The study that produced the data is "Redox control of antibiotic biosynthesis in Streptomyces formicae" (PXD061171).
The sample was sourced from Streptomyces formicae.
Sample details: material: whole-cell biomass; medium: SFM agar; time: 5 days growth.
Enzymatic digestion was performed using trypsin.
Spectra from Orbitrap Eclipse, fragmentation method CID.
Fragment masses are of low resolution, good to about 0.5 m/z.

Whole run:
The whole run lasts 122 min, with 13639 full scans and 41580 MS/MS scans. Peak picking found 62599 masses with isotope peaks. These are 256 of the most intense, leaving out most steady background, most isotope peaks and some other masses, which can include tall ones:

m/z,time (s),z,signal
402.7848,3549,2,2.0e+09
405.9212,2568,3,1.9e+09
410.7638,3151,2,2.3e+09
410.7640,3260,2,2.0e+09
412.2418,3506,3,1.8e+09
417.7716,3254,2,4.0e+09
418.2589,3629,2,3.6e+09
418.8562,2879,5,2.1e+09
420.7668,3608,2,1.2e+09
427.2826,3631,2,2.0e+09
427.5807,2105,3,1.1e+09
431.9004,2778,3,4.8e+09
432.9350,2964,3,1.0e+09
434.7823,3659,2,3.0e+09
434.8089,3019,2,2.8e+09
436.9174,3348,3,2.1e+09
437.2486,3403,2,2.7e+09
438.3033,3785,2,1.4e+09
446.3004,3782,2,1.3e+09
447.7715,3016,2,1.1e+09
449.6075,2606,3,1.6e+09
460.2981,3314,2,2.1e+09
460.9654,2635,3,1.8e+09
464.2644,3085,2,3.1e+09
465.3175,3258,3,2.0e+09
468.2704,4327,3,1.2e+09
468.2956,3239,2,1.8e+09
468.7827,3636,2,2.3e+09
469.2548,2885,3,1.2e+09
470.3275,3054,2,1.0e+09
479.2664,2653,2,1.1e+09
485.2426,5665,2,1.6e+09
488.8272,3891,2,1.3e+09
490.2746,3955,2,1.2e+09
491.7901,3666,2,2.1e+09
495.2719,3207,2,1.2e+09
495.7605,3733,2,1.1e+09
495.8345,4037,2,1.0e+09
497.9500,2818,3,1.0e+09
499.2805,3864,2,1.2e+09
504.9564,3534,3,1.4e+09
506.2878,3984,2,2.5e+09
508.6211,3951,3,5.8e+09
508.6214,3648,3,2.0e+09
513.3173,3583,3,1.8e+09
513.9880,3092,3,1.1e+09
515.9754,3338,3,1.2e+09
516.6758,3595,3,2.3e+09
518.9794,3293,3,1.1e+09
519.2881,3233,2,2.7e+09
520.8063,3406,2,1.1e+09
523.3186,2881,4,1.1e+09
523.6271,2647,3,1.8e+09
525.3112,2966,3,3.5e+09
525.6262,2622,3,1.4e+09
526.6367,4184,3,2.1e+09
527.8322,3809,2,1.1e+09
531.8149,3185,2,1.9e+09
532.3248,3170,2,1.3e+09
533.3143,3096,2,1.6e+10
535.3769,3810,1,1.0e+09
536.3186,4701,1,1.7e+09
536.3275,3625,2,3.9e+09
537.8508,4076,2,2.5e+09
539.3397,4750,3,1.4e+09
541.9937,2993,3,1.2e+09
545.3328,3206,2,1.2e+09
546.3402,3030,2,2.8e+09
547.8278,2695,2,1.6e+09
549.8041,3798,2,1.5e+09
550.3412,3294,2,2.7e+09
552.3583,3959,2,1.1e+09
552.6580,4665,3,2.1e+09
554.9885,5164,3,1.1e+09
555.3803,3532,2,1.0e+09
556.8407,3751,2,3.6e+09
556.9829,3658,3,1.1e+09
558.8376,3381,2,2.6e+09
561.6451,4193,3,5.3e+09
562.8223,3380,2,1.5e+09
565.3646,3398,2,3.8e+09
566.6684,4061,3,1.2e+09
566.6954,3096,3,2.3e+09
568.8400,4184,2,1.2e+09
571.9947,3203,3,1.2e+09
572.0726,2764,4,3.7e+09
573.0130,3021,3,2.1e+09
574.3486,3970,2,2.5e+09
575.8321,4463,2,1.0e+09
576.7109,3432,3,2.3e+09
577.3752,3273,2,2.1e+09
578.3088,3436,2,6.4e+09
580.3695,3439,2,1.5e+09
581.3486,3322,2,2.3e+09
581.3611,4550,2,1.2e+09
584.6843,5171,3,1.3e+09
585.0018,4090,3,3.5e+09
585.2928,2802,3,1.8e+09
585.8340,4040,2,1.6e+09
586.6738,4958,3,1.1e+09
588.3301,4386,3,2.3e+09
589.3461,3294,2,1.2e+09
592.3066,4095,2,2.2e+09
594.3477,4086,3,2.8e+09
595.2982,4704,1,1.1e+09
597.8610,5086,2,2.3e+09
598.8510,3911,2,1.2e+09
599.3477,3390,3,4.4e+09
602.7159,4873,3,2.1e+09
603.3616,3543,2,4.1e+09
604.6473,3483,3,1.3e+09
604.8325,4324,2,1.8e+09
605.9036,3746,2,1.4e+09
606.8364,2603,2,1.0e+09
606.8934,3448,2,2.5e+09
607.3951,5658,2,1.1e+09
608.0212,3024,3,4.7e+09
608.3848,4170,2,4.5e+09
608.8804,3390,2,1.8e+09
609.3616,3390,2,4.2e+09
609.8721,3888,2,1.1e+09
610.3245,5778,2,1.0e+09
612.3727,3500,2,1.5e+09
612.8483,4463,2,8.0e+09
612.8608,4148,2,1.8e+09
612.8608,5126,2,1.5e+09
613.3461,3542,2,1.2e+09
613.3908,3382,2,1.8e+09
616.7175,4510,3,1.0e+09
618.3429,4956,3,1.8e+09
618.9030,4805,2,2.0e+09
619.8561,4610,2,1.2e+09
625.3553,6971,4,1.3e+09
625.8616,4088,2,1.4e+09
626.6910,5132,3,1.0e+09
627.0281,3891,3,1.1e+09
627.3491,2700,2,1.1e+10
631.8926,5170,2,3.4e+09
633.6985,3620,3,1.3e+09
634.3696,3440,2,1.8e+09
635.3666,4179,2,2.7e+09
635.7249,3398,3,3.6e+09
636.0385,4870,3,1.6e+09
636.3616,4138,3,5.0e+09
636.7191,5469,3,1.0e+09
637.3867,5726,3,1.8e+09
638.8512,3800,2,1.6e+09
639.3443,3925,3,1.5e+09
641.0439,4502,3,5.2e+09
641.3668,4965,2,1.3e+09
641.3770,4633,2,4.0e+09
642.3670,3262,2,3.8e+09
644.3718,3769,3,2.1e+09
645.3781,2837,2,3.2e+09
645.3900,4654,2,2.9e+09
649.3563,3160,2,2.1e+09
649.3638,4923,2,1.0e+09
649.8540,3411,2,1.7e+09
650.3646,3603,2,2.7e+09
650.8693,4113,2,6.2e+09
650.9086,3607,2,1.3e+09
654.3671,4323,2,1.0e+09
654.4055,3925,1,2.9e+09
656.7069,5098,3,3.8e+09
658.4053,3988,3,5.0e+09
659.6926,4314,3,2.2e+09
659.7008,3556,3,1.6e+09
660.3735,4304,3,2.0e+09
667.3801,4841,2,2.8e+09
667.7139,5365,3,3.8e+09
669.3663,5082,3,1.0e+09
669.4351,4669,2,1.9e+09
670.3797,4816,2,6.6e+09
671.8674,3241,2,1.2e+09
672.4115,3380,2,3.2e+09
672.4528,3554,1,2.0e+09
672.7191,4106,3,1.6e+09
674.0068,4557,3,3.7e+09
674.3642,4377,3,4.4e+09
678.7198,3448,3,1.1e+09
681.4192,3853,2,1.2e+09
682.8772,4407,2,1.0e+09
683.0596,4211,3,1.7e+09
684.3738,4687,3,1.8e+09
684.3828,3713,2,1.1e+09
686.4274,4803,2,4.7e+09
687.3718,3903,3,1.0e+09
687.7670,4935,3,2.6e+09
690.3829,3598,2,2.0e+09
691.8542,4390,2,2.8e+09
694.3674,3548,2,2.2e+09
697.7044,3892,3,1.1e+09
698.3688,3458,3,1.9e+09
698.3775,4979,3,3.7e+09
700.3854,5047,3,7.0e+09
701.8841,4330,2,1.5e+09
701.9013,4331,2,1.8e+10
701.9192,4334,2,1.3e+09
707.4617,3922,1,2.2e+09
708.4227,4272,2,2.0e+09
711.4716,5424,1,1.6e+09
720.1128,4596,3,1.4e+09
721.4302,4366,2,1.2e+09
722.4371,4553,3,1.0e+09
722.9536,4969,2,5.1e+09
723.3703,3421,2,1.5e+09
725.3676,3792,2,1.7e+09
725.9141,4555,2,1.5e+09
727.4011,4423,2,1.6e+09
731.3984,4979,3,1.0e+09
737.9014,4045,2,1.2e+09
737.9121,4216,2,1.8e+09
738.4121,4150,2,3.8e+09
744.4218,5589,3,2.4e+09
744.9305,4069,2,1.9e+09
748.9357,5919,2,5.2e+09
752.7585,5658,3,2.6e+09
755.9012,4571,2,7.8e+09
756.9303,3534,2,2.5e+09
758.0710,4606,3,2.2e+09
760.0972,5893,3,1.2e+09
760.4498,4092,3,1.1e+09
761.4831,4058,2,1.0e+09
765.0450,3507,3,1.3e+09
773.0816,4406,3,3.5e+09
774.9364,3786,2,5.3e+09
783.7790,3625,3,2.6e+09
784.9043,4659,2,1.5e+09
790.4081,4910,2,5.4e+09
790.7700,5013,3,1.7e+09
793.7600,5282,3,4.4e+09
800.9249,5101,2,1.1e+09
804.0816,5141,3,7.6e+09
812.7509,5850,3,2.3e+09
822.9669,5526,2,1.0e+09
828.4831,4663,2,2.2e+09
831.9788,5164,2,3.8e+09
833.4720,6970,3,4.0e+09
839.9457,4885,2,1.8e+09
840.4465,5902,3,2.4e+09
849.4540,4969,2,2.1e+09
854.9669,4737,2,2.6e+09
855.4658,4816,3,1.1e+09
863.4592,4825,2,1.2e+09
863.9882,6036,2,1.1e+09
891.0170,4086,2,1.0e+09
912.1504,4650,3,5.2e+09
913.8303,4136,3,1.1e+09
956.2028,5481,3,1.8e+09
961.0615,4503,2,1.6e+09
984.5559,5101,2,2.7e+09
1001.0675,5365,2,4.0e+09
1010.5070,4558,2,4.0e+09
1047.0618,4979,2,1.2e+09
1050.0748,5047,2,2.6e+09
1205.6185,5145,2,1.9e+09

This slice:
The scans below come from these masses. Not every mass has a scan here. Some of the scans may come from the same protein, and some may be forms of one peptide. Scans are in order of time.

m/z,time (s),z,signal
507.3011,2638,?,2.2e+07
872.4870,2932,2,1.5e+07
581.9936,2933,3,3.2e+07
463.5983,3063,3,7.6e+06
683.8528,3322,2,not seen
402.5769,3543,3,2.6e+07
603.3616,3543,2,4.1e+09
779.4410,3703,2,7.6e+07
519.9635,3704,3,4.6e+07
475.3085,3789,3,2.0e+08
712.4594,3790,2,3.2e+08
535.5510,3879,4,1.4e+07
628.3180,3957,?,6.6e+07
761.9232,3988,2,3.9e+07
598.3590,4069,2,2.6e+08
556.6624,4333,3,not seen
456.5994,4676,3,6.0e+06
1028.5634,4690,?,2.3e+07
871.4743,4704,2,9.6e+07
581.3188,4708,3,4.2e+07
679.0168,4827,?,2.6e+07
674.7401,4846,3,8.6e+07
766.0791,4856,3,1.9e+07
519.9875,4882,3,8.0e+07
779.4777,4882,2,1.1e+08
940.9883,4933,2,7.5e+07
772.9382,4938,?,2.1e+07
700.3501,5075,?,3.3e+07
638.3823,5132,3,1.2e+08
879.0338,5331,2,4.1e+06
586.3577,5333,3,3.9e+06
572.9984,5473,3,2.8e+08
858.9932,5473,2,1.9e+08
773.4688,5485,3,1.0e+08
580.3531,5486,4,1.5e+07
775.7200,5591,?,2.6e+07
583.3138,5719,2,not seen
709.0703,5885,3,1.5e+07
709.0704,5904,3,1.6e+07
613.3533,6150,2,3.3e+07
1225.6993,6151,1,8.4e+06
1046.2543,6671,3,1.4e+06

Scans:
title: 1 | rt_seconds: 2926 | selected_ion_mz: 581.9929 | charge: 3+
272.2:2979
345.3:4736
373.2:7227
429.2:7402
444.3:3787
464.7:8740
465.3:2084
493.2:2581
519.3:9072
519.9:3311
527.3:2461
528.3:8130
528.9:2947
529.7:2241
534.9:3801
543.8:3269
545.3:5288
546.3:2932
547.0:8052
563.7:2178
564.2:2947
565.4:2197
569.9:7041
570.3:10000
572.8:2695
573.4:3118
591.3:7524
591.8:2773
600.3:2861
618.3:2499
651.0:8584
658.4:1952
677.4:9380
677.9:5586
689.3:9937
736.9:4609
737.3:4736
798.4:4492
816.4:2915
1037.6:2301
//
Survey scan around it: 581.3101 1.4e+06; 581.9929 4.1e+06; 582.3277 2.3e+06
Marked peaks:
272.2  y2
373.2  y3
444.3  y4
464.7  b8 2+
493.2  b9 2+
527.3  y5-H2O
528.3  y11 2+
534.9  b10-H2O 2+
543.8  b10 2+
545.3  y5
564.2  y12 2+
591.3  b11-H2O 2+
600.3  b4-H2O or b11 2+
618.3  b4
651.0  b12 2+
658.4  y6
677.4  b13-H2O 2+
689.3  b5
737.3  b14 2+
816.4  y8
1037.6  y11-H2O
Candidate: (+304.21)-GAANAPAAGTITATPR (0.99)
Protein: Rieske domain-containing protein (KY5_4242, A0A291QBT2)

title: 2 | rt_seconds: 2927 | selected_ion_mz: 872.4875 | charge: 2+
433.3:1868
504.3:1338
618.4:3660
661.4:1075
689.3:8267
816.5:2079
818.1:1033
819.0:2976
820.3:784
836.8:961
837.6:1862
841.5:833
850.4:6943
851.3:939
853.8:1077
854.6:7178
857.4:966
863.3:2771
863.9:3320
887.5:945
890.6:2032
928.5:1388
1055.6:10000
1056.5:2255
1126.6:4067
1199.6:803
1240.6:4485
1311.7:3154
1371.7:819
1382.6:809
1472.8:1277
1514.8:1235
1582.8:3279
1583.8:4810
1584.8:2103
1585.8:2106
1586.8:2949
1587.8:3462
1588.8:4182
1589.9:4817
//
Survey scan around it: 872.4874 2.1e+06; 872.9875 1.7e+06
The same neutral mass as scan 1, at another charge and at about the same time. The peaks in common include scan 1's b4, b5 and y8.
Marked peaks:
433.3  b2
504.3  b3
618.4  b4
661.4  a5
689.3  b5
816.5  y8
857.4  b7
863.3  p-H2O 2+
887.5  y9
928.5  b8
1055.6  y11
1056.5  y11 iso1
1126.6  y12
1199.6  b11
1240.6  y13
1311.7  y14
1371.7  b13
1382.6  y15
1472.8  b14
Candidate: (+304.21)-GAANAPAAGTITATPR (0.99)
Protein: Rieske domain-containing protein (KY5_4242, A0A291QBT2)

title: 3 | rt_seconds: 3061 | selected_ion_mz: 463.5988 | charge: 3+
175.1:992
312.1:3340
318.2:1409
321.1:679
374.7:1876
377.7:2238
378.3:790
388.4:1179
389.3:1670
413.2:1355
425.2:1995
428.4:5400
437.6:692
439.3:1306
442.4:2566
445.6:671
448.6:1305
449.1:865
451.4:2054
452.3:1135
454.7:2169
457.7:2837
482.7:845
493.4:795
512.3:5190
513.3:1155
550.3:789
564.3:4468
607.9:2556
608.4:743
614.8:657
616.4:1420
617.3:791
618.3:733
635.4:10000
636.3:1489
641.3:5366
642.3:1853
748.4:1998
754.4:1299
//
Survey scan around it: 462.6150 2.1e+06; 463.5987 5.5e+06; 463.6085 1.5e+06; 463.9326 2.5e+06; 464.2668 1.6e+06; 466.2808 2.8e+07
Marked peaks:
175.1  y1
312.1  y2
321.1  y5 2+
374.7  b5 2+
377.7  y6 2+
413.2  y7 2+
425.2  y3
439.3  b6 2+
448.6  y8 2+
457.7  p-H2O 3+
482.7  b7 2+
493.4  b2
512.3  y4
513.3  y4 iso1
564.3  b3
607.9  b9 2+
635.4  b4
636.3  b4 iso1
641.3  y5
642.3  y5 iso1
748.4  b5
754.4  y6
Candidate: (+304.21)-STAALESLHR (0.99)
Protein: Uncharacterized protein (KY5_4996, A0A291QEV6)

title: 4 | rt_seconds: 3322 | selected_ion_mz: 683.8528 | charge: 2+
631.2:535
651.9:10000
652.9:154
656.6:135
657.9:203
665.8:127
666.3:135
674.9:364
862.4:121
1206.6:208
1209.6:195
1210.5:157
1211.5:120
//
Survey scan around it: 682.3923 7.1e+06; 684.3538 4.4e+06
Marked peaks:
674.9  p-H2O 2+
Candidate: (+304.21)-AEYIYTM(+15.99)R (0.60) / other (0.40)
Protein: Energy-dependent translational throttle protein EttA (ettA, A0A291Q8M3), if the peptide is right

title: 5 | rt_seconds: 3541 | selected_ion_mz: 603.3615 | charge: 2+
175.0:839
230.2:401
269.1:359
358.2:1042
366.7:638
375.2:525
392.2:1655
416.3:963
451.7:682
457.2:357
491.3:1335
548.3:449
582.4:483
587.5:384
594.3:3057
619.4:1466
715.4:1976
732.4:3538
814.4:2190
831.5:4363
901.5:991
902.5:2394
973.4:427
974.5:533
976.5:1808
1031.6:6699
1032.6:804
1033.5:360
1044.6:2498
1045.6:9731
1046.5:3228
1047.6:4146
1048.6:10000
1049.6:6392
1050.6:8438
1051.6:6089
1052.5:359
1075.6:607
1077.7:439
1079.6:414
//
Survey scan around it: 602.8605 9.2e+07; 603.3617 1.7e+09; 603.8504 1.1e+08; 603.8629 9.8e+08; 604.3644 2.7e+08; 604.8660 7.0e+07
Marked peaks:
175.0  y1
358.2  y7 2+ or y3-NH3
375.2  y3
392.2  b1
457.2  y4-NH3
491.3  b2
548.3  b3
587.5  y5
594.3  p-H2O 2+
619.4  b4
715.4  y7
732.4  b5
814.4  y8
831.5  b6
902.5  b7
1031.6  b8
1032.6  b8 iso1
Candidate: (+304.21)-SVGALVAER (0.99)
Protein: Large ribosomal subunit protein uL18 (rplR, A0A291QDP9)

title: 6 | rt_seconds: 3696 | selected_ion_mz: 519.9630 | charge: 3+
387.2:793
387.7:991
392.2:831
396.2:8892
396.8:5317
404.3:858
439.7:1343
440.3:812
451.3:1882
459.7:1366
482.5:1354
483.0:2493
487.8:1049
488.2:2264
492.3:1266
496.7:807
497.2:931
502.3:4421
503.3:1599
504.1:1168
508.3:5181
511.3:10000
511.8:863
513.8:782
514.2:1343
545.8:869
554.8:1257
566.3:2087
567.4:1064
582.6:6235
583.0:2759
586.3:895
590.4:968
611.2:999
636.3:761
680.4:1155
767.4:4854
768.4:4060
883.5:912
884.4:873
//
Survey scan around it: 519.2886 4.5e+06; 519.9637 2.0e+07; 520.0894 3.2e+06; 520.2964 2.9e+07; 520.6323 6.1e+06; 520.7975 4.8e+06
Marked peaks:
387.2  y4-H2O 2+
396.2  y4 2+
404.3  b1
439.7  y5 2+
451.3  y1
496.7  b6 2+
514.2  p-H2O 3+
566.3  y2
680.4  b3
767.4  b4
Candidate: (+304.21)-VFESPQDK(+304.21) (0.99)
Protein: 1-deoxy-D-xylulose-5-phosphate synthase (dxs, A0A291QIA1)

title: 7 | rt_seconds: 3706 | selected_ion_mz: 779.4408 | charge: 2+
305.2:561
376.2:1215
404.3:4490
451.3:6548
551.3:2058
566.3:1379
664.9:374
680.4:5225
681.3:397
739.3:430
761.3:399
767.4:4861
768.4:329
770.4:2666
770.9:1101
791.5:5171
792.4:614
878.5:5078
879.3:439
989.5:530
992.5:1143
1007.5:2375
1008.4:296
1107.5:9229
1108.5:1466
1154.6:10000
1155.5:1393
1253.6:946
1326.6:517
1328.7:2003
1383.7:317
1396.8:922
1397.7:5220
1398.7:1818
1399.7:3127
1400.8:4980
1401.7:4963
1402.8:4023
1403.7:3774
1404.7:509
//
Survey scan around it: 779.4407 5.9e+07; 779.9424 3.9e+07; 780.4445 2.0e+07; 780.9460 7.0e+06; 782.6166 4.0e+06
Same neutral mass as scan 6, at another charge and at about the same time. Shared peaks include scan 6's b1, b3, b4, y1 and y2.
Marked peaks:
376.2  a1
404.3  b1
451.3  y1
551.3  b2
566.3  y2
680.4  b3
681.3  b3 iso1
739.3  a4
767.4  b4
768.4  b4 iso1
770.4  p-H2O 2+
791.5  y4
792.4  y4 iso1
878.5  y5
879.3  y5 iso1
989.5  y6-H2O
992.5  b6
1007.5  y6
1008.4  y6 iso1
1107.5  b7
1108.5  b7 iso1
1154.6  y7
1155.5  y7 iso1
Candidate: (+304.21)-VFESPQDK(+304.21) (0.99)
Protein: 1-deoxy-D-xylulose-5-phosphate synthase (dxs, A0A291QIA1)

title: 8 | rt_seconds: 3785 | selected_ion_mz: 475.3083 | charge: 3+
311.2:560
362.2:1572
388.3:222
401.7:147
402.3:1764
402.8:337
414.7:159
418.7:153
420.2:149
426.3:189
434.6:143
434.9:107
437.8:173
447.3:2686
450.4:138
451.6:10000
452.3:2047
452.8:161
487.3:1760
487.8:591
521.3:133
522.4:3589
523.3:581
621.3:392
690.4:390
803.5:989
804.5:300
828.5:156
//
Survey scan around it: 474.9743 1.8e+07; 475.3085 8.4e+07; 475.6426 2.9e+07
Marked peaks:
311.2  y3 2+
402.3  b5 2+
452.3  b6 2+
487.3  b7 2+ or y7-H2O 2+
522.4  y2
523.3  y2 iso1
621.3  y3
690.4  b4
803.5  b5
804.5  b5 iso1
Candidate: (+304.21)-QVTGLVAK(+304.21) (0.98)
Protein: 1-deoxy-D-xylulose-5-phosphate synthase (dxs, A0A291QIA1)

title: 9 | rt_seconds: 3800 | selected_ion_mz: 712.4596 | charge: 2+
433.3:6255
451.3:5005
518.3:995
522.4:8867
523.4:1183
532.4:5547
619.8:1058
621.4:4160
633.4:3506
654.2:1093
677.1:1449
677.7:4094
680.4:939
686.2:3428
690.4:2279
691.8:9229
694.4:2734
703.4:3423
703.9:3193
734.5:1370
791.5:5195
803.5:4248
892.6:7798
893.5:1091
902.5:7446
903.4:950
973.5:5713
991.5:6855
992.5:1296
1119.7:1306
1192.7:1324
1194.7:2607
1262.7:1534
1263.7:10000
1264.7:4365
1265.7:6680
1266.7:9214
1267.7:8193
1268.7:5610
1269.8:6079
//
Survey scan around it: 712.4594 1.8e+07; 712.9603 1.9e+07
Same neutral mass as scan 8, in a different charge state and at about the same time. The peaks in common include scan 8's b4, b5, y2 and y3.
Marked peaks:
433.3  b1
451.3  y1
522.4  y2
523.4  y2 iso1
532.4  b2
621.4  y3
633.4  b3
690.4  b4
703.4  p-H2O 2+
734.5  y4
791.5  y5
803.5  b5
892.6  y6
893.5  y6 iso1
902.5  b6
903.4  b6 iso1
973.5  b7
991.5  y7
992.5  y7 iso1
Candidate: (+304.21)-QVTGLVAK(+304.21) (0.99)
Protein: 1-deoxy-D-xylulose-5-phosphate synthase (dxs, A0A291QIA1)

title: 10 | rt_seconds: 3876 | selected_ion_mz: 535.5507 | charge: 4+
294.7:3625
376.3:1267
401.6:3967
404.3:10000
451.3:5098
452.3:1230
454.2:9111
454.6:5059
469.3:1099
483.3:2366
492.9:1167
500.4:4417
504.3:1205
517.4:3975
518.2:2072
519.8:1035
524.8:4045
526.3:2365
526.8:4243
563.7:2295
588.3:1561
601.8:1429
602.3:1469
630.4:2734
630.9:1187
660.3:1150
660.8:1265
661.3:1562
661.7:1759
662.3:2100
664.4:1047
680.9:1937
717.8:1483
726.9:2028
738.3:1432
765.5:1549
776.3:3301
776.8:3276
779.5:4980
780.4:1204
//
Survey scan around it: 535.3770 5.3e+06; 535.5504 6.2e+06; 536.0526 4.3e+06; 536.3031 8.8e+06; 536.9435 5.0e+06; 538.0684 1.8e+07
Marked peaks:
294.7  y2 2+
376.3  a1
401.6  y7 3+
404.3  b1
451.3  y1
452.3  y1 iso1
454.6  y9 3+
469.3  b6 2+ or y5 2+
517.4  b2
588.3  y2
601.8  y7 2+ or b8 2+
630.4  y8 2+
664.4  b3
680.9  y9 2+
717.8  b10-H2O 2+
726.9  b10 2+
738.3  y10 2+
776.3  b11 2+
779.5  b4
780.4  b4 iso1
Candidate: (+304.21)-VLFDTGHQSYVHK(+304.21) (0.99)
Protein: 1-deoxy-D-xylulose-5-phosphate synthase (dxs, A0A291QIA1)

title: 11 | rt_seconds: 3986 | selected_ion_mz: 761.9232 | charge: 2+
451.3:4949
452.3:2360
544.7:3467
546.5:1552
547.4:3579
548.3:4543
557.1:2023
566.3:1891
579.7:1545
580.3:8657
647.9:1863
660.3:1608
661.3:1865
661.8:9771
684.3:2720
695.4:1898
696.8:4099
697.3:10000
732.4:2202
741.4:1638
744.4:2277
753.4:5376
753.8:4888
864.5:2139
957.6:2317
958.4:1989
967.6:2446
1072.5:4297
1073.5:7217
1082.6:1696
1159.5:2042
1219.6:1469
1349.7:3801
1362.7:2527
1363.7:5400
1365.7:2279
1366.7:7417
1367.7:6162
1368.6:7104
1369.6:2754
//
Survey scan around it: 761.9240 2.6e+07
Marked peaks:
451.3  y1
452.3  b1
548.3  b2-H2O
566.3  b2 or y2
695.4  b3
753.4  p-H2O 2+
957.6  y5 or b5
1072.5  b6
Candidate: (+304.21)-FNEYVDK(+304.21) (0.90)
Protein: Tellurium resistance protein (KY5_0442, A0A291Q151)

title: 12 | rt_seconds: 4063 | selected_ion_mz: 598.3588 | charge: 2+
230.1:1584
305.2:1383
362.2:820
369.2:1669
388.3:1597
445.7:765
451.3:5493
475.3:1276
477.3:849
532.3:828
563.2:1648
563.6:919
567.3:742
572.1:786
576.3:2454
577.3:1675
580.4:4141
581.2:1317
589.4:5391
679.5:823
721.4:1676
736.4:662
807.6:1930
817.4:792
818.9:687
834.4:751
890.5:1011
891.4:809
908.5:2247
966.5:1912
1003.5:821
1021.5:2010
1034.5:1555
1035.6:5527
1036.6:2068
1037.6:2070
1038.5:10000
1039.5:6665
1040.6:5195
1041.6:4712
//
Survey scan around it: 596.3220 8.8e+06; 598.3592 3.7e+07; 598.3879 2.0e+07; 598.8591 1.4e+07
Marked peaks:
362.2  b1
475.3  b2
532.3  b3
589.4  p-H2O 2+
679.5  b4
721.4  y7
736.4  b5
807.6  b6
817.4  y8-NH3
834.4  y8
890.5  b7-H2O
908.5  b7
1021.5  b8
Candidate: (+304.21)-GIGFGATIR (0.99)
Protein: ATP-dependent Clp protease ATP-binding subunit ClpX (clpX, A0A291Q880)

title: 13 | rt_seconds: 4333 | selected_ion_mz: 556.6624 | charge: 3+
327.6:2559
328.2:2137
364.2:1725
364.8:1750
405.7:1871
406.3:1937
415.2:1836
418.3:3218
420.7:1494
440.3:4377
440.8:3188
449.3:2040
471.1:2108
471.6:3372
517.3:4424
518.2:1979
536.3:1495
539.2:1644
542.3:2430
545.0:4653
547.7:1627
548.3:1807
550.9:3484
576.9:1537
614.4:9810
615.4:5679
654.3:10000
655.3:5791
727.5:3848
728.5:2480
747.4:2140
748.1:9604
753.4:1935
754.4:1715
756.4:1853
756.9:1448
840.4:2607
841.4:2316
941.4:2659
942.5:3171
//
Marked peaks:
327.6  y5 2+
418.3  b1
420.7  y7 2+
449.3  b6-H2O 2+
471.6  y8 2+
517.3  y4
518.2  y4 iso1
550.9  p-H2O 3+
614.4  b3
654.3  y5
727.5  b4
747.4  b11 2+
753.4  y6
840.4  y7
941.4  y8
Candidate: (+304.21)-LPVITSVHNLDR (0.99)
Protein: ATP-dependent Clp protease ATP-binding subunit ClpX (clpX, A0A291Q880)

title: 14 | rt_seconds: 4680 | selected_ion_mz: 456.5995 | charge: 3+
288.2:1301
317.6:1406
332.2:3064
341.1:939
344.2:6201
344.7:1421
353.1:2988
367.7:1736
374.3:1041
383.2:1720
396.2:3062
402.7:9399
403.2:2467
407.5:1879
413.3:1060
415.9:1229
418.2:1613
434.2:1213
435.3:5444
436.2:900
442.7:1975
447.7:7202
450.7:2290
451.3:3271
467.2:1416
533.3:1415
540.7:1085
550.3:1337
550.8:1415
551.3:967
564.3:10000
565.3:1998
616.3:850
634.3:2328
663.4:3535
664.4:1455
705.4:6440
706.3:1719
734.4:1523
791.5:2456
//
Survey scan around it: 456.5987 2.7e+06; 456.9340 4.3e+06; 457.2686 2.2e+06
Marked peaks:
288.2  y2
332.2  y5 2+
344.2  b4-H2O 2+
353.1  b4 2+
367.7  y6 2+
402.7  b5 2+
418.2  y7 2+ or y3-NH3
434.2  b1
435.3  y3
436.2  y3 iso1
450.7  p-H2O 3+
467.2  b6 2+
533.3  b2
540.7  b7 2+
564.3  y4
565.3  y4 iso1
616.3  b3-H2O
634.3  b3
663.4  y5
664.4  y5 iso1
705.4  b4
706.3  b4 iso1
734.4  y6
Candidate: (+304.21)-EVTAVEFLR (0.99)
Protein: Uncharacterized protein (KY5_4996, A0A291QEV6)

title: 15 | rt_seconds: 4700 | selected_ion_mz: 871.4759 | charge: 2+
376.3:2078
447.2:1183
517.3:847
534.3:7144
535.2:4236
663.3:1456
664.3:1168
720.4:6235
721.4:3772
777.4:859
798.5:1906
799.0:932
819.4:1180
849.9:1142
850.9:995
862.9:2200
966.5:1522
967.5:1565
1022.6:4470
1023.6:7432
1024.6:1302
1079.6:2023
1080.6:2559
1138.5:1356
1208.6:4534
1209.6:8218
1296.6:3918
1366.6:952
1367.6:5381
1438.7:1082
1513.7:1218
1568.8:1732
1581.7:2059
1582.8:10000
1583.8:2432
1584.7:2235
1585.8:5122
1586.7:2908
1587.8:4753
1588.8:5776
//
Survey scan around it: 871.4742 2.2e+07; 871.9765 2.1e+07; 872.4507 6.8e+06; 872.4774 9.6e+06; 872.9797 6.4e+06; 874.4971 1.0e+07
Marked peaks:
376.3  b1
447.2  b2
517.3  y4-NH3
534.3  y4
663.3  y5
720.4  b5
721.4  b5 iso1
966.5  b7
1022.6  y8
1079.6  b8
1208.6  b9
1366.6  y12
Candidate: (+304.21)-AAGTDFVIEPYVR (0.99)
Protein: Putative dioxygenase (KY5_0686, A0A291Q2L2)

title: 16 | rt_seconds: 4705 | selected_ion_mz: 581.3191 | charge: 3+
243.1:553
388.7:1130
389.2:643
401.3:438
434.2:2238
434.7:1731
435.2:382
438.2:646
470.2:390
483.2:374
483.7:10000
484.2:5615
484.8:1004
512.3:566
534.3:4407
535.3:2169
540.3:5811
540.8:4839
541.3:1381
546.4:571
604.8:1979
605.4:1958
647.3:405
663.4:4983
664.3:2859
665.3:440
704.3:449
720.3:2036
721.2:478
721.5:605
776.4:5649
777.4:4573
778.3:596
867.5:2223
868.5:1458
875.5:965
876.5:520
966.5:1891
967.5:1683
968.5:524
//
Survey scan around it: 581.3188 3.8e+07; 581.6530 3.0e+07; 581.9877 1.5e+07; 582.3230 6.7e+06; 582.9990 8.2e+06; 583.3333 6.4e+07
The same neutral mass as scan 15, at another charge and at about the same time. Shared peaks include scan 15's b5, b7, y4 and y5.
Marked peaks:
388.7  y6 2+
434.2  b6 2+
438.2  y7 2+
483.7  b7 2+
512.3  y8 2+
534.3  y4
540.3  b8 2+
604.8  b9 2+
605.4  b4
663.4  y5
664.3  y5 iso1
720.3  b5
721.2  b5 iso1
776.4  y6
867.5  b6
868.5  b6 iso1
875.5  y7
876.5  y7 iso1
966.5  b7
Candidate: (+304.21)-AAGTDFVIEPYVR (0.99)
Protein: Putative dioxygenase (KY5_0686, A0A291Q2L2)

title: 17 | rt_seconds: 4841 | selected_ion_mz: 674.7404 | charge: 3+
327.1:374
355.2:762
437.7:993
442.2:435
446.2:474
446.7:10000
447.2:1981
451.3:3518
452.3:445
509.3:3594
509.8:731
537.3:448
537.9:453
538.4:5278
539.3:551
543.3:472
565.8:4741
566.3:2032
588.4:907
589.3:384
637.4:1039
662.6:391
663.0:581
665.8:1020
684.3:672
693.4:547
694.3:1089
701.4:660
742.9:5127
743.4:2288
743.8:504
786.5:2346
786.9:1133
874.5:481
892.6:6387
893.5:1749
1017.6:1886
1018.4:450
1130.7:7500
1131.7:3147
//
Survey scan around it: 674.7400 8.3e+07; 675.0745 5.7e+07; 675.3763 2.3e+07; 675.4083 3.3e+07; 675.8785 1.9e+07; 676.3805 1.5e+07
Marked peaks:
446.7  y6 2+
451.3  y1
452.3  y1 iso1
509.3  b8 2+
538.4  y2
539.3  y2 iso1
565.8  b9 2+
588.4  b3
637.4  y3
693.4  b12 2+
694.3  y4
701.4  b4
742.9  b13 2+
786.5  b14 2+
874.5  y6-H2O
892.6  y6
893.5  y6 iso1
1017.6  b8
1018.4  b8 iso1
1130.7  b9
1131.7  b9 iso1
Candidate: (+304.21)-ALVLSGDGLPTGVSK(+304.21) (0.99)
Protein: Multi-component regulatory system-11, containing roadblock/LC7 domain (KY5_1133c, A0A291Q343)

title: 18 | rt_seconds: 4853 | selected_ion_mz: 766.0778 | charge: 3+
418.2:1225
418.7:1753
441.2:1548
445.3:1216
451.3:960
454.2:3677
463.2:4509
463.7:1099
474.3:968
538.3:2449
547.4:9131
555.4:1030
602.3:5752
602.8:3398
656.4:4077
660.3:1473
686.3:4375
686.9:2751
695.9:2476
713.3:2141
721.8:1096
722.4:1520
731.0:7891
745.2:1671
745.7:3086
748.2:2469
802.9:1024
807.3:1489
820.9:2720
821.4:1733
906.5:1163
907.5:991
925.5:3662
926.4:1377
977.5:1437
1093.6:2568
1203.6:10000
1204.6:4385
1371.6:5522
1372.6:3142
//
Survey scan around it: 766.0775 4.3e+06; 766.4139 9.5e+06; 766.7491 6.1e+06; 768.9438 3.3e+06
Marked peaks:
418.2  b1
463.2  b6 2+
474.3  y4
538.3  b2-NH3 or b8-H2O 2+
547.4  b8 2+
555.4  b2
602.3  y11 2+
656.4  b3
660.3  b10 2+
686.3  y13 2+
695.9  b11 2+
713.3  y14-NH3 2+ or y14-H2O 2+
722.4  y14 2+
745.7  b12 2+
802.9  b13 2+
807.3  y7
820.9  y16 2+
906.5  y8
925.5  b6
926.4  b6 iso1
977.5  y9
1093.6  b8
1203.6  y11
1204.6  y11 iso1
1371.6  y13
1372.6  y13 iso1
Candidate: (+304.21)-LHTPTAPAPEAVDAFLGER (0.99)
Protein: ferredoxin--NADP(+) reductase (KY5_0475c, A0A291Q1U0)

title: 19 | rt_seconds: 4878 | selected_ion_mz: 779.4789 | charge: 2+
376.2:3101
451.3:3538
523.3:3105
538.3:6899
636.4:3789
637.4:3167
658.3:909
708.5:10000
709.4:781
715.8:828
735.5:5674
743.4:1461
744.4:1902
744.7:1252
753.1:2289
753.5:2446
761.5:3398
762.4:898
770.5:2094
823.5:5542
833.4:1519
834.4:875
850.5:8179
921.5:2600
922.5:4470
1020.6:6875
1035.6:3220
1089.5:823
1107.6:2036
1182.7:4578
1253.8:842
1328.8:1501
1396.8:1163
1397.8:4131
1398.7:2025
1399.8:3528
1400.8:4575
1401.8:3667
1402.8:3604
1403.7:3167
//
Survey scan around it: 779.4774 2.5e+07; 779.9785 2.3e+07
Marked peaks:
376.2  b1
451.3  y1
523.3  b2
538.3  y2
636.4  b3
708.5  y4
709.4  y4 iso1
735.5  b4
770.5  p-H2O 2+
823.5  y5
850.5  b5
921.5  b6
922.5  y6
1020.6  b7
1035.6  y7
1089.5  b8-H2O
1107.6  b8
1182.7  y8
Candidate: (+304.21)-AFLVDAVSK(+304.21) (0.99)
Protein: 1-deoxy-D-xylulose-5-phosphate synthase (dxs, A0A291QIA1)

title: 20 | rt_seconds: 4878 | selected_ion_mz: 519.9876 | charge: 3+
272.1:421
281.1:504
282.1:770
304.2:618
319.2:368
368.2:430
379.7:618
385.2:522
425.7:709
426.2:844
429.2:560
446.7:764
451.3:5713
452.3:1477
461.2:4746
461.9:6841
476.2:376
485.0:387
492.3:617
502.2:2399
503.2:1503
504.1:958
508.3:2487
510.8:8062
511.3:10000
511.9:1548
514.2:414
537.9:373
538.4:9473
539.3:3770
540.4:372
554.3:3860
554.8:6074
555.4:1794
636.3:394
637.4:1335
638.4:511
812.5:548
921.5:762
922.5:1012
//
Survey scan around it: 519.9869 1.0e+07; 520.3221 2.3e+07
Same neutral mass as scan 19, in a different charge state and at about the same time. Shared peaks include that scan's b3, b6, y1, y2 and y6.
Marked peaks:
368.2  b4 2+
426.2  b5 2+
451.3  y1
452.3  y1 iso1
461.2  b6 2+
461.9  y6 2+
502.2  b7-H2O 2+ or b7-NH3 2+
511.3  b7 2+
538.4  y2
539.3  y2 iso1
554.3  b8 2+
636.3  b3
637.4  y3
638.4  y3 iso1
921.5  b6
922.5  y6
Candidate: (+304.21)-AFLVDAVSK(+304.21) (0.99)
Protein: 1-deoxy-D-xylulose-5-phosphate synthase (dxs, A0A291QIA1)

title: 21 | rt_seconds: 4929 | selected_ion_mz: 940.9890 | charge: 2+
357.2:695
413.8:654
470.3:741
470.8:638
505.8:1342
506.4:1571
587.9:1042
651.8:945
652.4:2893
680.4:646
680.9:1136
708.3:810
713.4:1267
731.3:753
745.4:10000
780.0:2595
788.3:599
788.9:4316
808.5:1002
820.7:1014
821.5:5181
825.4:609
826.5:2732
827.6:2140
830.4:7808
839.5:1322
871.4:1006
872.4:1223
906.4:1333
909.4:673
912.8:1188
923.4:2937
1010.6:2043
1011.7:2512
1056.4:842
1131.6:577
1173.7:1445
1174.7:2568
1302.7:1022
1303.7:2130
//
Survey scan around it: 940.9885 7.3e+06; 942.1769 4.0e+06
Marked peaks:
505.8  b7 2+
680.4  b10 2+
708.3  y6
713.4  b4
745.4  b11 2+
808.5  b5-H2O
826.5  b5
871.4  y7
1010.6  b7
1173.7  b8
1302.7  b9
Candidate: (+304.21)-VATHILAYEGESTW (0.99)
Protein: Energy-dependent translational throttle protein EttA (ettA, A0A291Q8M3)

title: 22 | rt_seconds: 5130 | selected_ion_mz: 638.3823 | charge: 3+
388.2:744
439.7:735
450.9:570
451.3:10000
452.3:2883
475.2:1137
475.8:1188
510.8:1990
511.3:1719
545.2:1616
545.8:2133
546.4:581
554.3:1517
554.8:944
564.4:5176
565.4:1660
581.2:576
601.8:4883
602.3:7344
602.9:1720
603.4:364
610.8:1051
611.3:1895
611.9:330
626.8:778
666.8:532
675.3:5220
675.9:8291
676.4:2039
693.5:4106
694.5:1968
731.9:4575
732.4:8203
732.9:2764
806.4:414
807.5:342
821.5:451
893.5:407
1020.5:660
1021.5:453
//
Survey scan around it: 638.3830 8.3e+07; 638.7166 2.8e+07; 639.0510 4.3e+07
Marked peaks:
439.7  b6 2+
451.3  y1
452.3  y1 iso1
475.2  b7 2+
510.8  b8 2+
545.2  b9-H2O 2+
554.3  b9 2+
564.4  y2
565.4  y2 iso1
601.8  b10-H2O 2+
611.3  b10 2+
675.9  b11 2+
693.5  y3
694.5  y3 iso1
731.9  b12 2+
806.4  y4
821.5  b5
893.5  y5
1020.5  b8
1021.5  b8 iso1
Candidate: (+304.21)-VQAFAGAASLELK(+304.21) (0.99)
Protein: Putative membrane protein (KY5_5094c, A0A291QES8)

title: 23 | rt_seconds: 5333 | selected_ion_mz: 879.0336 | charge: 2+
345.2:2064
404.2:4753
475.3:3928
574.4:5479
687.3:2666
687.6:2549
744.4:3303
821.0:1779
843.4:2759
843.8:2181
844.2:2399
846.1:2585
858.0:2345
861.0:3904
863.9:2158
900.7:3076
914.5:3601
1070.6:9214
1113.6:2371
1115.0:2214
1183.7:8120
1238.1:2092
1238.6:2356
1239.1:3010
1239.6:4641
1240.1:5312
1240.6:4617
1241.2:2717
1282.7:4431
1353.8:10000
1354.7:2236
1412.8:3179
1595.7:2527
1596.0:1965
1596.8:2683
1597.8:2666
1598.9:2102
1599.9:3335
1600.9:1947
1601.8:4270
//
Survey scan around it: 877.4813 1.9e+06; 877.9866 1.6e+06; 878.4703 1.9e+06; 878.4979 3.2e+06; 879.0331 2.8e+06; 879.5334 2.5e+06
Marked peaks:
345.2  y3
404.2  b1
475.3  b2
574.4  b3
687.3  b4
744.4  b5
843.4  b6
900.7  b7
914.5  y9
1070.6  y11
1113.6  b9
1183.7  y12
1282.7  y13
1353.8  y14
1354.7  y14 iso1
1412.8  b12
Candidate: (+304.21)-VAVLGVGNVALDVAR (0.99)
Protein: ferredoxin--NADP(+) reductase (KY5_0475c, A0A291Q1U0)

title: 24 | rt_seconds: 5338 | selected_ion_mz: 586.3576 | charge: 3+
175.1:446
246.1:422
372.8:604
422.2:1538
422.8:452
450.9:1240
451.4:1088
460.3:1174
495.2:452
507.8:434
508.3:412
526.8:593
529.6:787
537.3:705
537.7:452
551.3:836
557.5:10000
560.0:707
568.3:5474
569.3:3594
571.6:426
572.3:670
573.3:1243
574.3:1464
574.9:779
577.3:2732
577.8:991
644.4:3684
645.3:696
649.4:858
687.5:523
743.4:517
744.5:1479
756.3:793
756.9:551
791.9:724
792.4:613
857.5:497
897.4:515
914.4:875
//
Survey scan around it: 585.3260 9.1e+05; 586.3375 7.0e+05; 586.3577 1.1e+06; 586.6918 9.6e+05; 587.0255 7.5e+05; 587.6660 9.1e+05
The same neutral mass as scan 23, in a different charge state and at about the same time. Recurring here: that scan's b3, b4, b5 and y9.
Marked peaks:
175.1  y1
246.1  y2
422.2  b6 2+
450.9  b7 2+
460.3  y4
526.8  y11-H2O 2+
557.5  b9 2+
573.3  y5
574.3  b3
644.4  y6
645.3  y6 iso1
649.4  b11 2+
687.5  b4
743.4  y7
744.5  b5
791.9  b14 2+
857.5  y8
914.4  y9
Candidate: (+304.21)-VAVLGVGNVALDVAR (0.99)
Protein: ferredoxin--NADP(+) reductase (KY5_0475c, A0A291Q1U0)

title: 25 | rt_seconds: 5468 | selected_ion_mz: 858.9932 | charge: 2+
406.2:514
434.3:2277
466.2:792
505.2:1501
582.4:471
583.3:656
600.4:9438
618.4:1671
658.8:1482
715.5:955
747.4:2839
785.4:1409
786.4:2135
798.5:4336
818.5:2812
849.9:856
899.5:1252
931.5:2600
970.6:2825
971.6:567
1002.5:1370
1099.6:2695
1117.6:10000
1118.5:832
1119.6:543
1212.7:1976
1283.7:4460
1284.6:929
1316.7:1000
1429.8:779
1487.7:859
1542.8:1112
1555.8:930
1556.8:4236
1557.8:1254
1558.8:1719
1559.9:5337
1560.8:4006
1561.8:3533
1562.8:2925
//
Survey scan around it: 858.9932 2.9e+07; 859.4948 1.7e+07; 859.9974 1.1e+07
Marked peaks:
406.2  a1
434.3  b1
505.2  b2
582.4  y5-H2O
583.3  y5-NH3
600.4  y5
618.4  b3
715.5  y6
747.4  b4
786.4  y7
818.5  b5
849.9  p-H2O 2+
899.5  y8
931.5  b6
970.6  y9
971.6  y9 iso1
1002.5  b7
1099.6  y10
1117.6  b8
1118.5  b8 iso1
1212.7  y11
1283.7  y12
1284.6  y12 iso1
1316.7  b10
1429.8  b11
1542.8  b12
Candidate: (+304.21)-EALEAIADQAILR (0.99)
Protein: ATP-dependent Clp protease ATP-binding subunit ClpX (clpX, A0A291Q880)

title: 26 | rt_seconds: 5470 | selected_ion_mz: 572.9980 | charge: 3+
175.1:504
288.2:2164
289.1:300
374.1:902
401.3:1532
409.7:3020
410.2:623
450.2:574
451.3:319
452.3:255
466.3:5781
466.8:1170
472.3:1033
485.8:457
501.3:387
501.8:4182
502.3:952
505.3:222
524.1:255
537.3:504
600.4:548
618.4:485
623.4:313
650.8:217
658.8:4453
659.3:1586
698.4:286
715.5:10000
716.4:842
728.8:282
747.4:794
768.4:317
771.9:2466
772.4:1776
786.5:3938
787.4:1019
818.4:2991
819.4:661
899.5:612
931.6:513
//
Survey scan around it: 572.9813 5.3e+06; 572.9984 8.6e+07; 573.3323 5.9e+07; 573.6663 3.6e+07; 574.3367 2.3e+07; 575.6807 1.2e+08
Same neutral mass as scan 25, in a different charge state and at about the same time. The peaks in common include scan 25's b2, b3, b4, b5, b6, y7 and y8.
Marked peaks:
175.1  y1
288.2  y2
374.1  b4 2+
401.3  y3
409.7  b5 2+
450.2  y8 2+
466.3  b6 2+
472.3  y4
485.8  y9 2+
501.8  b7 2+
505.3  b2
618.4  b3
623.4  b9 2+
658.8  b10 2+
698.4  y6-NH3
715.5  y6 or b11 2+
747.4  b4
771.9  b12 2+
786.5  y7
787.4  y7 iso1
818.4  b5
819.4  b5 iso1
899.5  y8
931.6  b6
Candidate: (+304.21)-EALEAIADQAILR (0.99)
Protein: ATP-dependent Clp protease ATP-binding subunit ClpX (clpX, A0A291Q880)

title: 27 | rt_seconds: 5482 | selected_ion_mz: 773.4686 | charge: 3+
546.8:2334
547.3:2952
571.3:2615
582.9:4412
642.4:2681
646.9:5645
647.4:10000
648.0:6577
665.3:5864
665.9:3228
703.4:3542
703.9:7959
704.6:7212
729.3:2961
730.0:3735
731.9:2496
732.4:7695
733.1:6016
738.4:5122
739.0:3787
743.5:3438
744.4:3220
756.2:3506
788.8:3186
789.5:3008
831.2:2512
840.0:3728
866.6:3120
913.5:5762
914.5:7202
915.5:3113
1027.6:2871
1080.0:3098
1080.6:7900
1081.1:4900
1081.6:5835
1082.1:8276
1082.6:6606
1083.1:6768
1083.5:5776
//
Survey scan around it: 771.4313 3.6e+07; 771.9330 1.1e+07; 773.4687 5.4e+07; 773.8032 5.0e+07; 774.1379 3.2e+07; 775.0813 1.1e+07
Marked peaks:
547.3  b4 2+
571.3  y5
642.4  y6
732.4  b8 2+
743.5  y7
788.8  b9 2+
866.6  b2
913.5  y9
Candidate: (+304.21)-K(+304.21)EILAEIGLTAPDIAR (0.99)
Protein: 1-deoxy-D-xylulose-5-phosphate synthase (dxs, A0A291QIA1)

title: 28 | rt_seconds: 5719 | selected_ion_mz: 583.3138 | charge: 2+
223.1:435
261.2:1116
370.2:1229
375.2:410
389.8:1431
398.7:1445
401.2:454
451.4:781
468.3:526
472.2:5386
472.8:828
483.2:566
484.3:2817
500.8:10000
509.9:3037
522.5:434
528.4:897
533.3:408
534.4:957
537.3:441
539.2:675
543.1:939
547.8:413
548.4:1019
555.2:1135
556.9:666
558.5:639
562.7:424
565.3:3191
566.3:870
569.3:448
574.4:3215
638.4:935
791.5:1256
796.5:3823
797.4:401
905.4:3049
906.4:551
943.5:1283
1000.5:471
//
Marked peaks:
223.1  y2
370.2  y3
528.4  y5
539.2  b2
574.4  p-H2O 2+
638.4  b3
796.5  b5
797.4  b5 iso1
943.5  b6
1000.5  b7
Candidate: (+304.21)-AYVSAFGF (0.99)
Protein: Energy-dependent translational throttle protein EttA (ettA, A0A291Q8M3)

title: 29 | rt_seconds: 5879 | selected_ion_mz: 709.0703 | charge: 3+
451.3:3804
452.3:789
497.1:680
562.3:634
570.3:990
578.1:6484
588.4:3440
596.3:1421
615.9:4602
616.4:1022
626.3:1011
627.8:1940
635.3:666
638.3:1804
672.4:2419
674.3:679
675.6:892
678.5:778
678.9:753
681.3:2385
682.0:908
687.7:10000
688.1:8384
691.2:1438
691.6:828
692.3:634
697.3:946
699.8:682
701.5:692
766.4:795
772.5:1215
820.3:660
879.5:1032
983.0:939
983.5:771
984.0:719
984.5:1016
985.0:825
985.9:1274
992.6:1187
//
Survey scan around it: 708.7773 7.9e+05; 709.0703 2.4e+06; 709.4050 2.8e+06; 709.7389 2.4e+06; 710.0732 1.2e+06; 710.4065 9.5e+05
Marked peaks:
451.3  y1
452.3  y1 iso1
570.3  b7 2+ or y2-H2O
588.4  y2
627.8  b8 2+
638.3  b3
701.5  y3
766.4  b4
772.5  y4
879.5  b5
992.6  b6
Candidate: (+304.21)-AFDQLLM(+15.99)DVALHK(+304.21) (0.99)
Protein: 1-deoxy-D-xylulose-5-phosphate synthase (dxs, A0A291QIA1)

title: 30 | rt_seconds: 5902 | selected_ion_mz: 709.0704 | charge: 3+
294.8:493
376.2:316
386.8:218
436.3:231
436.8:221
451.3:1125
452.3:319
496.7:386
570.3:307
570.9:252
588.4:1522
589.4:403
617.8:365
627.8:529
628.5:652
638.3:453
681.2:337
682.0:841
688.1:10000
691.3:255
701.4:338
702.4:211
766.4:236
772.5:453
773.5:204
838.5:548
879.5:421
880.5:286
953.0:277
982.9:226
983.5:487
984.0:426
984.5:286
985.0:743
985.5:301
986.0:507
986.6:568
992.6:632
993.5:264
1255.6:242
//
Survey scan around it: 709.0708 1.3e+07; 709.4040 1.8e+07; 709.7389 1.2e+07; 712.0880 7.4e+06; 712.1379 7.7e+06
The same precursor as scan 29 and at about the same time. Recurring here: that scan's b4, b5, b6, b8 2+, y1, y2, y3 and y4.
Marked peaks:
294.8  y2 2+
376.2  b1
386.8  y4 2+
436.3  y5 2+
451.3  y1
452.3  y1 iso1
588.4  y2
589.4  y2 iso1
627.8  b8 2+
638.3  b3
701.4  y3
766.4  b4
772.5  y4
773.5  y4 iso1
879.5  b5
880.5  b5 iso1
986.6  y6
992.6  b6
993.5  b6 iso1
Candidate: (+304.21)-AFDQLLM(+15.99)DVALHK(+304.21) (0.99)
Protein: 1-deoxy-D-xylulose-5-phosphate synthase (dxs, A0A291QIA1)

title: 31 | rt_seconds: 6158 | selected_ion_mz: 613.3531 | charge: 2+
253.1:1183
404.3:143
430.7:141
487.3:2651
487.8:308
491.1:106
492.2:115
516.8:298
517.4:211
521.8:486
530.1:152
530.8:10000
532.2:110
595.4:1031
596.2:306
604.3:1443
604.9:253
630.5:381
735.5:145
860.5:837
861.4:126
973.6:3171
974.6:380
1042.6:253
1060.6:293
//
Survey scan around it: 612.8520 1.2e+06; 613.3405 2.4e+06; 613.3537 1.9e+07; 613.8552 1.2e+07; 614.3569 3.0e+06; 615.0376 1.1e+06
Marked peaks:
253.1  y2
404.3  b1
517.4  b2
604.3  p-H2O 2+
630.5  b3
860.5  b5
861.4  b5 iso1
973.6  b6
974.6  b6 iso1
1042.6  b7-H2O
1060.6  b7
Candidate: (+304.21)-VLIDDLSF (0.99)
Protein: Energy-dependent translational throttle protein EttA (ettA, A0A291Q8M3)

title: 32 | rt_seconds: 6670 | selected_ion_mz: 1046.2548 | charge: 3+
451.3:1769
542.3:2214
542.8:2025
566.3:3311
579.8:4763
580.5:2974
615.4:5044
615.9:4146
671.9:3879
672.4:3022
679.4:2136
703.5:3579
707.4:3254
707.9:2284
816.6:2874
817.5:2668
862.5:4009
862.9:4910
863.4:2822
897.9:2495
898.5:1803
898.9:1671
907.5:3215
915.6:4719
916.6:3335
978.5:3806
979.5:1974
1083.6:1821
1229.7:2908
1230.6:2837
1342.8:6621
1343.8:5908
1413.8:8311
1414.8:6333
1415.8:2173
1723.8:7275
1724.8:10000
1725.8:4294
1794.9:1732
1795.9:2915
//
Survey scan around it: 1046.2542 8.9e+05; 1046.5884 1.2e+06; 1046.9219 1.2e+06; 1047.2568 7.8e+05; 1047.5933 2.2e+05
Marked peaks:
451.3  y1
566.3  y2
579.8  b9 2+
615.4  b10 2+
671.9  b11 2+
679.4  y3
703.5  b4
707.4  b12 2+
816.6  b5
862.9  y12 2+
897.9  y13 2+
907.5  y5
915.6  b6
916.6  b6 iso1
978.5  y6
979.5  y6 iso1
1083.6  b8-H2O
1229.7  b10
1230.6  b10 iso1
1342.8  b11
1413.8  b12
1414.8  b12 iso1
1723.8  y12
1794.9  y13
Candidate: (+304.21)-ADVLLVSVGALAPM(+15.99)C(+57.02)LEVADLLDK(+304.21) (0.90)
Protein: 1-deoxy-D-xylulose-5-phosphate synthase (dxs, A0A291QIA1)

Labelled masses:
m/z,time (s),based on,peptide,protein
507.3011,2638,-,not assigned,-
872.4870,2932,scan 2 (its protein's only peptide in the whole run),(+304.21)-GAANAPAAGTITATPR,Rieske domain-containing protein (A0A291QBT2) (rests on one peptide)
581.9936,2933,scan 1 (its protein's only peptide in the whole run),(+304.21)-GAANAPAAGTITATPR,Rieske domain-containing protein (A0A291QBT2) (rests on one peptide)
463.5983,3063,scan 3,(+304.21)-STAALESLHR,Uncharacterized protein (A0A291QEV6)
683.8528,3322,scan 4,(+304.21)-AEYIYTM(+15.99)R (uncertain),"ettA, if the peptide is right"
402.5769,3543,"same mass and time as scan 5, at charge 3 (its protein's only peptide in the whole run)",(+304.21)-SVGALVAER,rplR (rests on one peptide)
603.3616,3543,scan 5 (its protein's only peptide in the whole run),(+304.21)-SVGALVAER,rplR (rests on one peptide)
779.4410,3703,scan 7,(+304.21)-VFESPQDK(+304.21),dxs
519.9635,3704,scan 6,(+304.21)-VFESPQDK(+304.21),dxs
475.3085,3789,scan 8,(+304.21)-QVTGLVAK(+304.21),dxs
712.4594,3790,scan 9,(+304.21)-QVTGLVAK(+304.21),dxs
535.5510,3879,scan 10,(+304.21)-VLFDTGHQSYVHK(+304.21),dxs
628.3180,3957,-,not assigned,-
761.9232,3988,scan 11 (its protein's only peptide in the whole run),(+304.21)-FNEYVDK(+304.21),Tellurium resistance protein (A0A291Q151) (rests on one peptide)
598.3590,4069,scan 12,(+304.21)-GIGFGATIR,clpX
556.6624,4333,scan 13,(+304.21)-LPVITSVHNLDR,clpX
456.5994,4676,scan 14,(+304.21)-EVTAVEFLR,Uncharacterized protein (A0A291QEV6)
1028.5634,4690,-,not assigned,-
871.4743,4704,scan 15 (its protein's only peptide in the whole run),(+304.21)-AAGTDFVIEPYVR,Putative dioxygenase (A0A291Q2L2) (rests on one peptide)
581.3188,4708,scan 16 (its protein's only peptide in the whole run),(+304.21)-AAGTDFVIEPYVR,Putative dioxygenase (A0A291Q2L2) (rests on one peptide)
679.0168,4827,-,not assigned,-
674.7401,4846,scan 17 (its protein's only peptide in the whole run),(+304.21)-ALVLSGDGLPTGVSK(+304.21),"Multi-component regulatory system-11, containing roadblock/LC7 domain (A0A291Q343) (rests on one peptide)"
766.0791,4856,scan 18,(+304.21)-LHTPTAPAPEAVDAFLGER,ferredoxin--NADP(+) reductase (A0A291Q1U0)
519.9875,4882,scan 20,(+304.21)-AFLVDAVSK(+304.21),dxs
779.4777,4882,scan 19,(+304.21)-AFLVDAVSK(+304.21),dxs
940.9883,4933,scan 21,(+304.21)-VATHILAYEGESTW,ettA
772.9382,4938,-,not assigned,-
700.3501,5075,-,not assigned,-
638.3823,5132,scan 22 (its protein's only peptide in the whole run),(+304.21)-VQAFAGAASLELK(+304.21),Putative membrane protein (A0A291QES8) (rests on one peptide)
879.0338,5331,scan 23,(+304.21)-VAVLGVGNVALDVAR,ferredoxin--NADP(+) reductase (A0A291Q1U0)
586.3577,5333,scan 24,(+304.21)-VAVLGVGNVALDVAR,ferredoxin--NADP(+) reductase (A0A291Q1U0)
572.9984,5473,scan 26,(+304.21)-EALEAIADQAILR,clpX
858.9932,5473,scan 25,(+304.21)-EALEAIADQAILR,clpX
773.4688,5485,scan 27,(+304.21)-K(+304.21)EILAEIGLTAPDIAR,dxs
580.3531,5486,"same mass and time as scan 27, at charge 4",(+304.21)-K(+304.21)EILAEIGLTAPDIAR,dxs
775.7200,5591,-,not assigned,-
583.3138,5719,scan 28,(+304.21)-AYVSAFGF,ettA
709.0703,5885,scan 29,(+304.21)-AFDQLLM(+15.99)DVALHK(+304.21),dxs
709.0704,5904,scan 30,(+304.21)-AFDQLLM(+15.99)DVALHK(+304.21),dxs
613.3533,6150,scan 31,(+304.21)-VLIDDLSF,ettA
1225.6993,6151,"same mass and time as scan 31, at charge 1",(+304.21)-VLIDDLSF,ettA
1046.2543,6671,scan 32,(+304.21)-ADVLLVSVGALAPM(+15.99)C(+57.02)LEVADLLDK(+304.21),dxs

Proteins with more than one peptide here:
- Scans 3 and 14: 2 peptides of Uncharacterized protein (KY5_4996, A0A291QEV6). These scans cover residues 68-76 and 283-292 of its 446 residues.
- Scans 6, 7, 8, 9, 10, 19, 20, 27, 29, 30 and 32: 7 peptides of 1-deoxy-D-xylulose-5-phosphate synthase (dxs, A0A291QIA1). These scans cover residues 30-38, 59-79, 395-407, 501-524 and 599-622 of its 643 residues.
- Scans 12, 13, 25 and 26: 3 peptides of ATP-dependent Clp protease ATP-binding subunit ClpX (clpX, A0A291Q880). These scans cover residues 269-277, 309-320 and 354-366 of its 428 residues.
- Scans 18, 23 and 24: 2 peptides of ferredoxin--NADP(+) reductase (KY5_0475c, A0A291Q1U0). These scans cover residues 149-163 and 393-411 of its 454 residues.
- Scans 21, 28 and 31: 3 peptides of Energy-dependent translational throttle protein EttA (ettA, A0A291Q8M3). These scans cover residues 335-342, 424-431 and 505-518 of its 554 residues. Scan 4 may belong here too.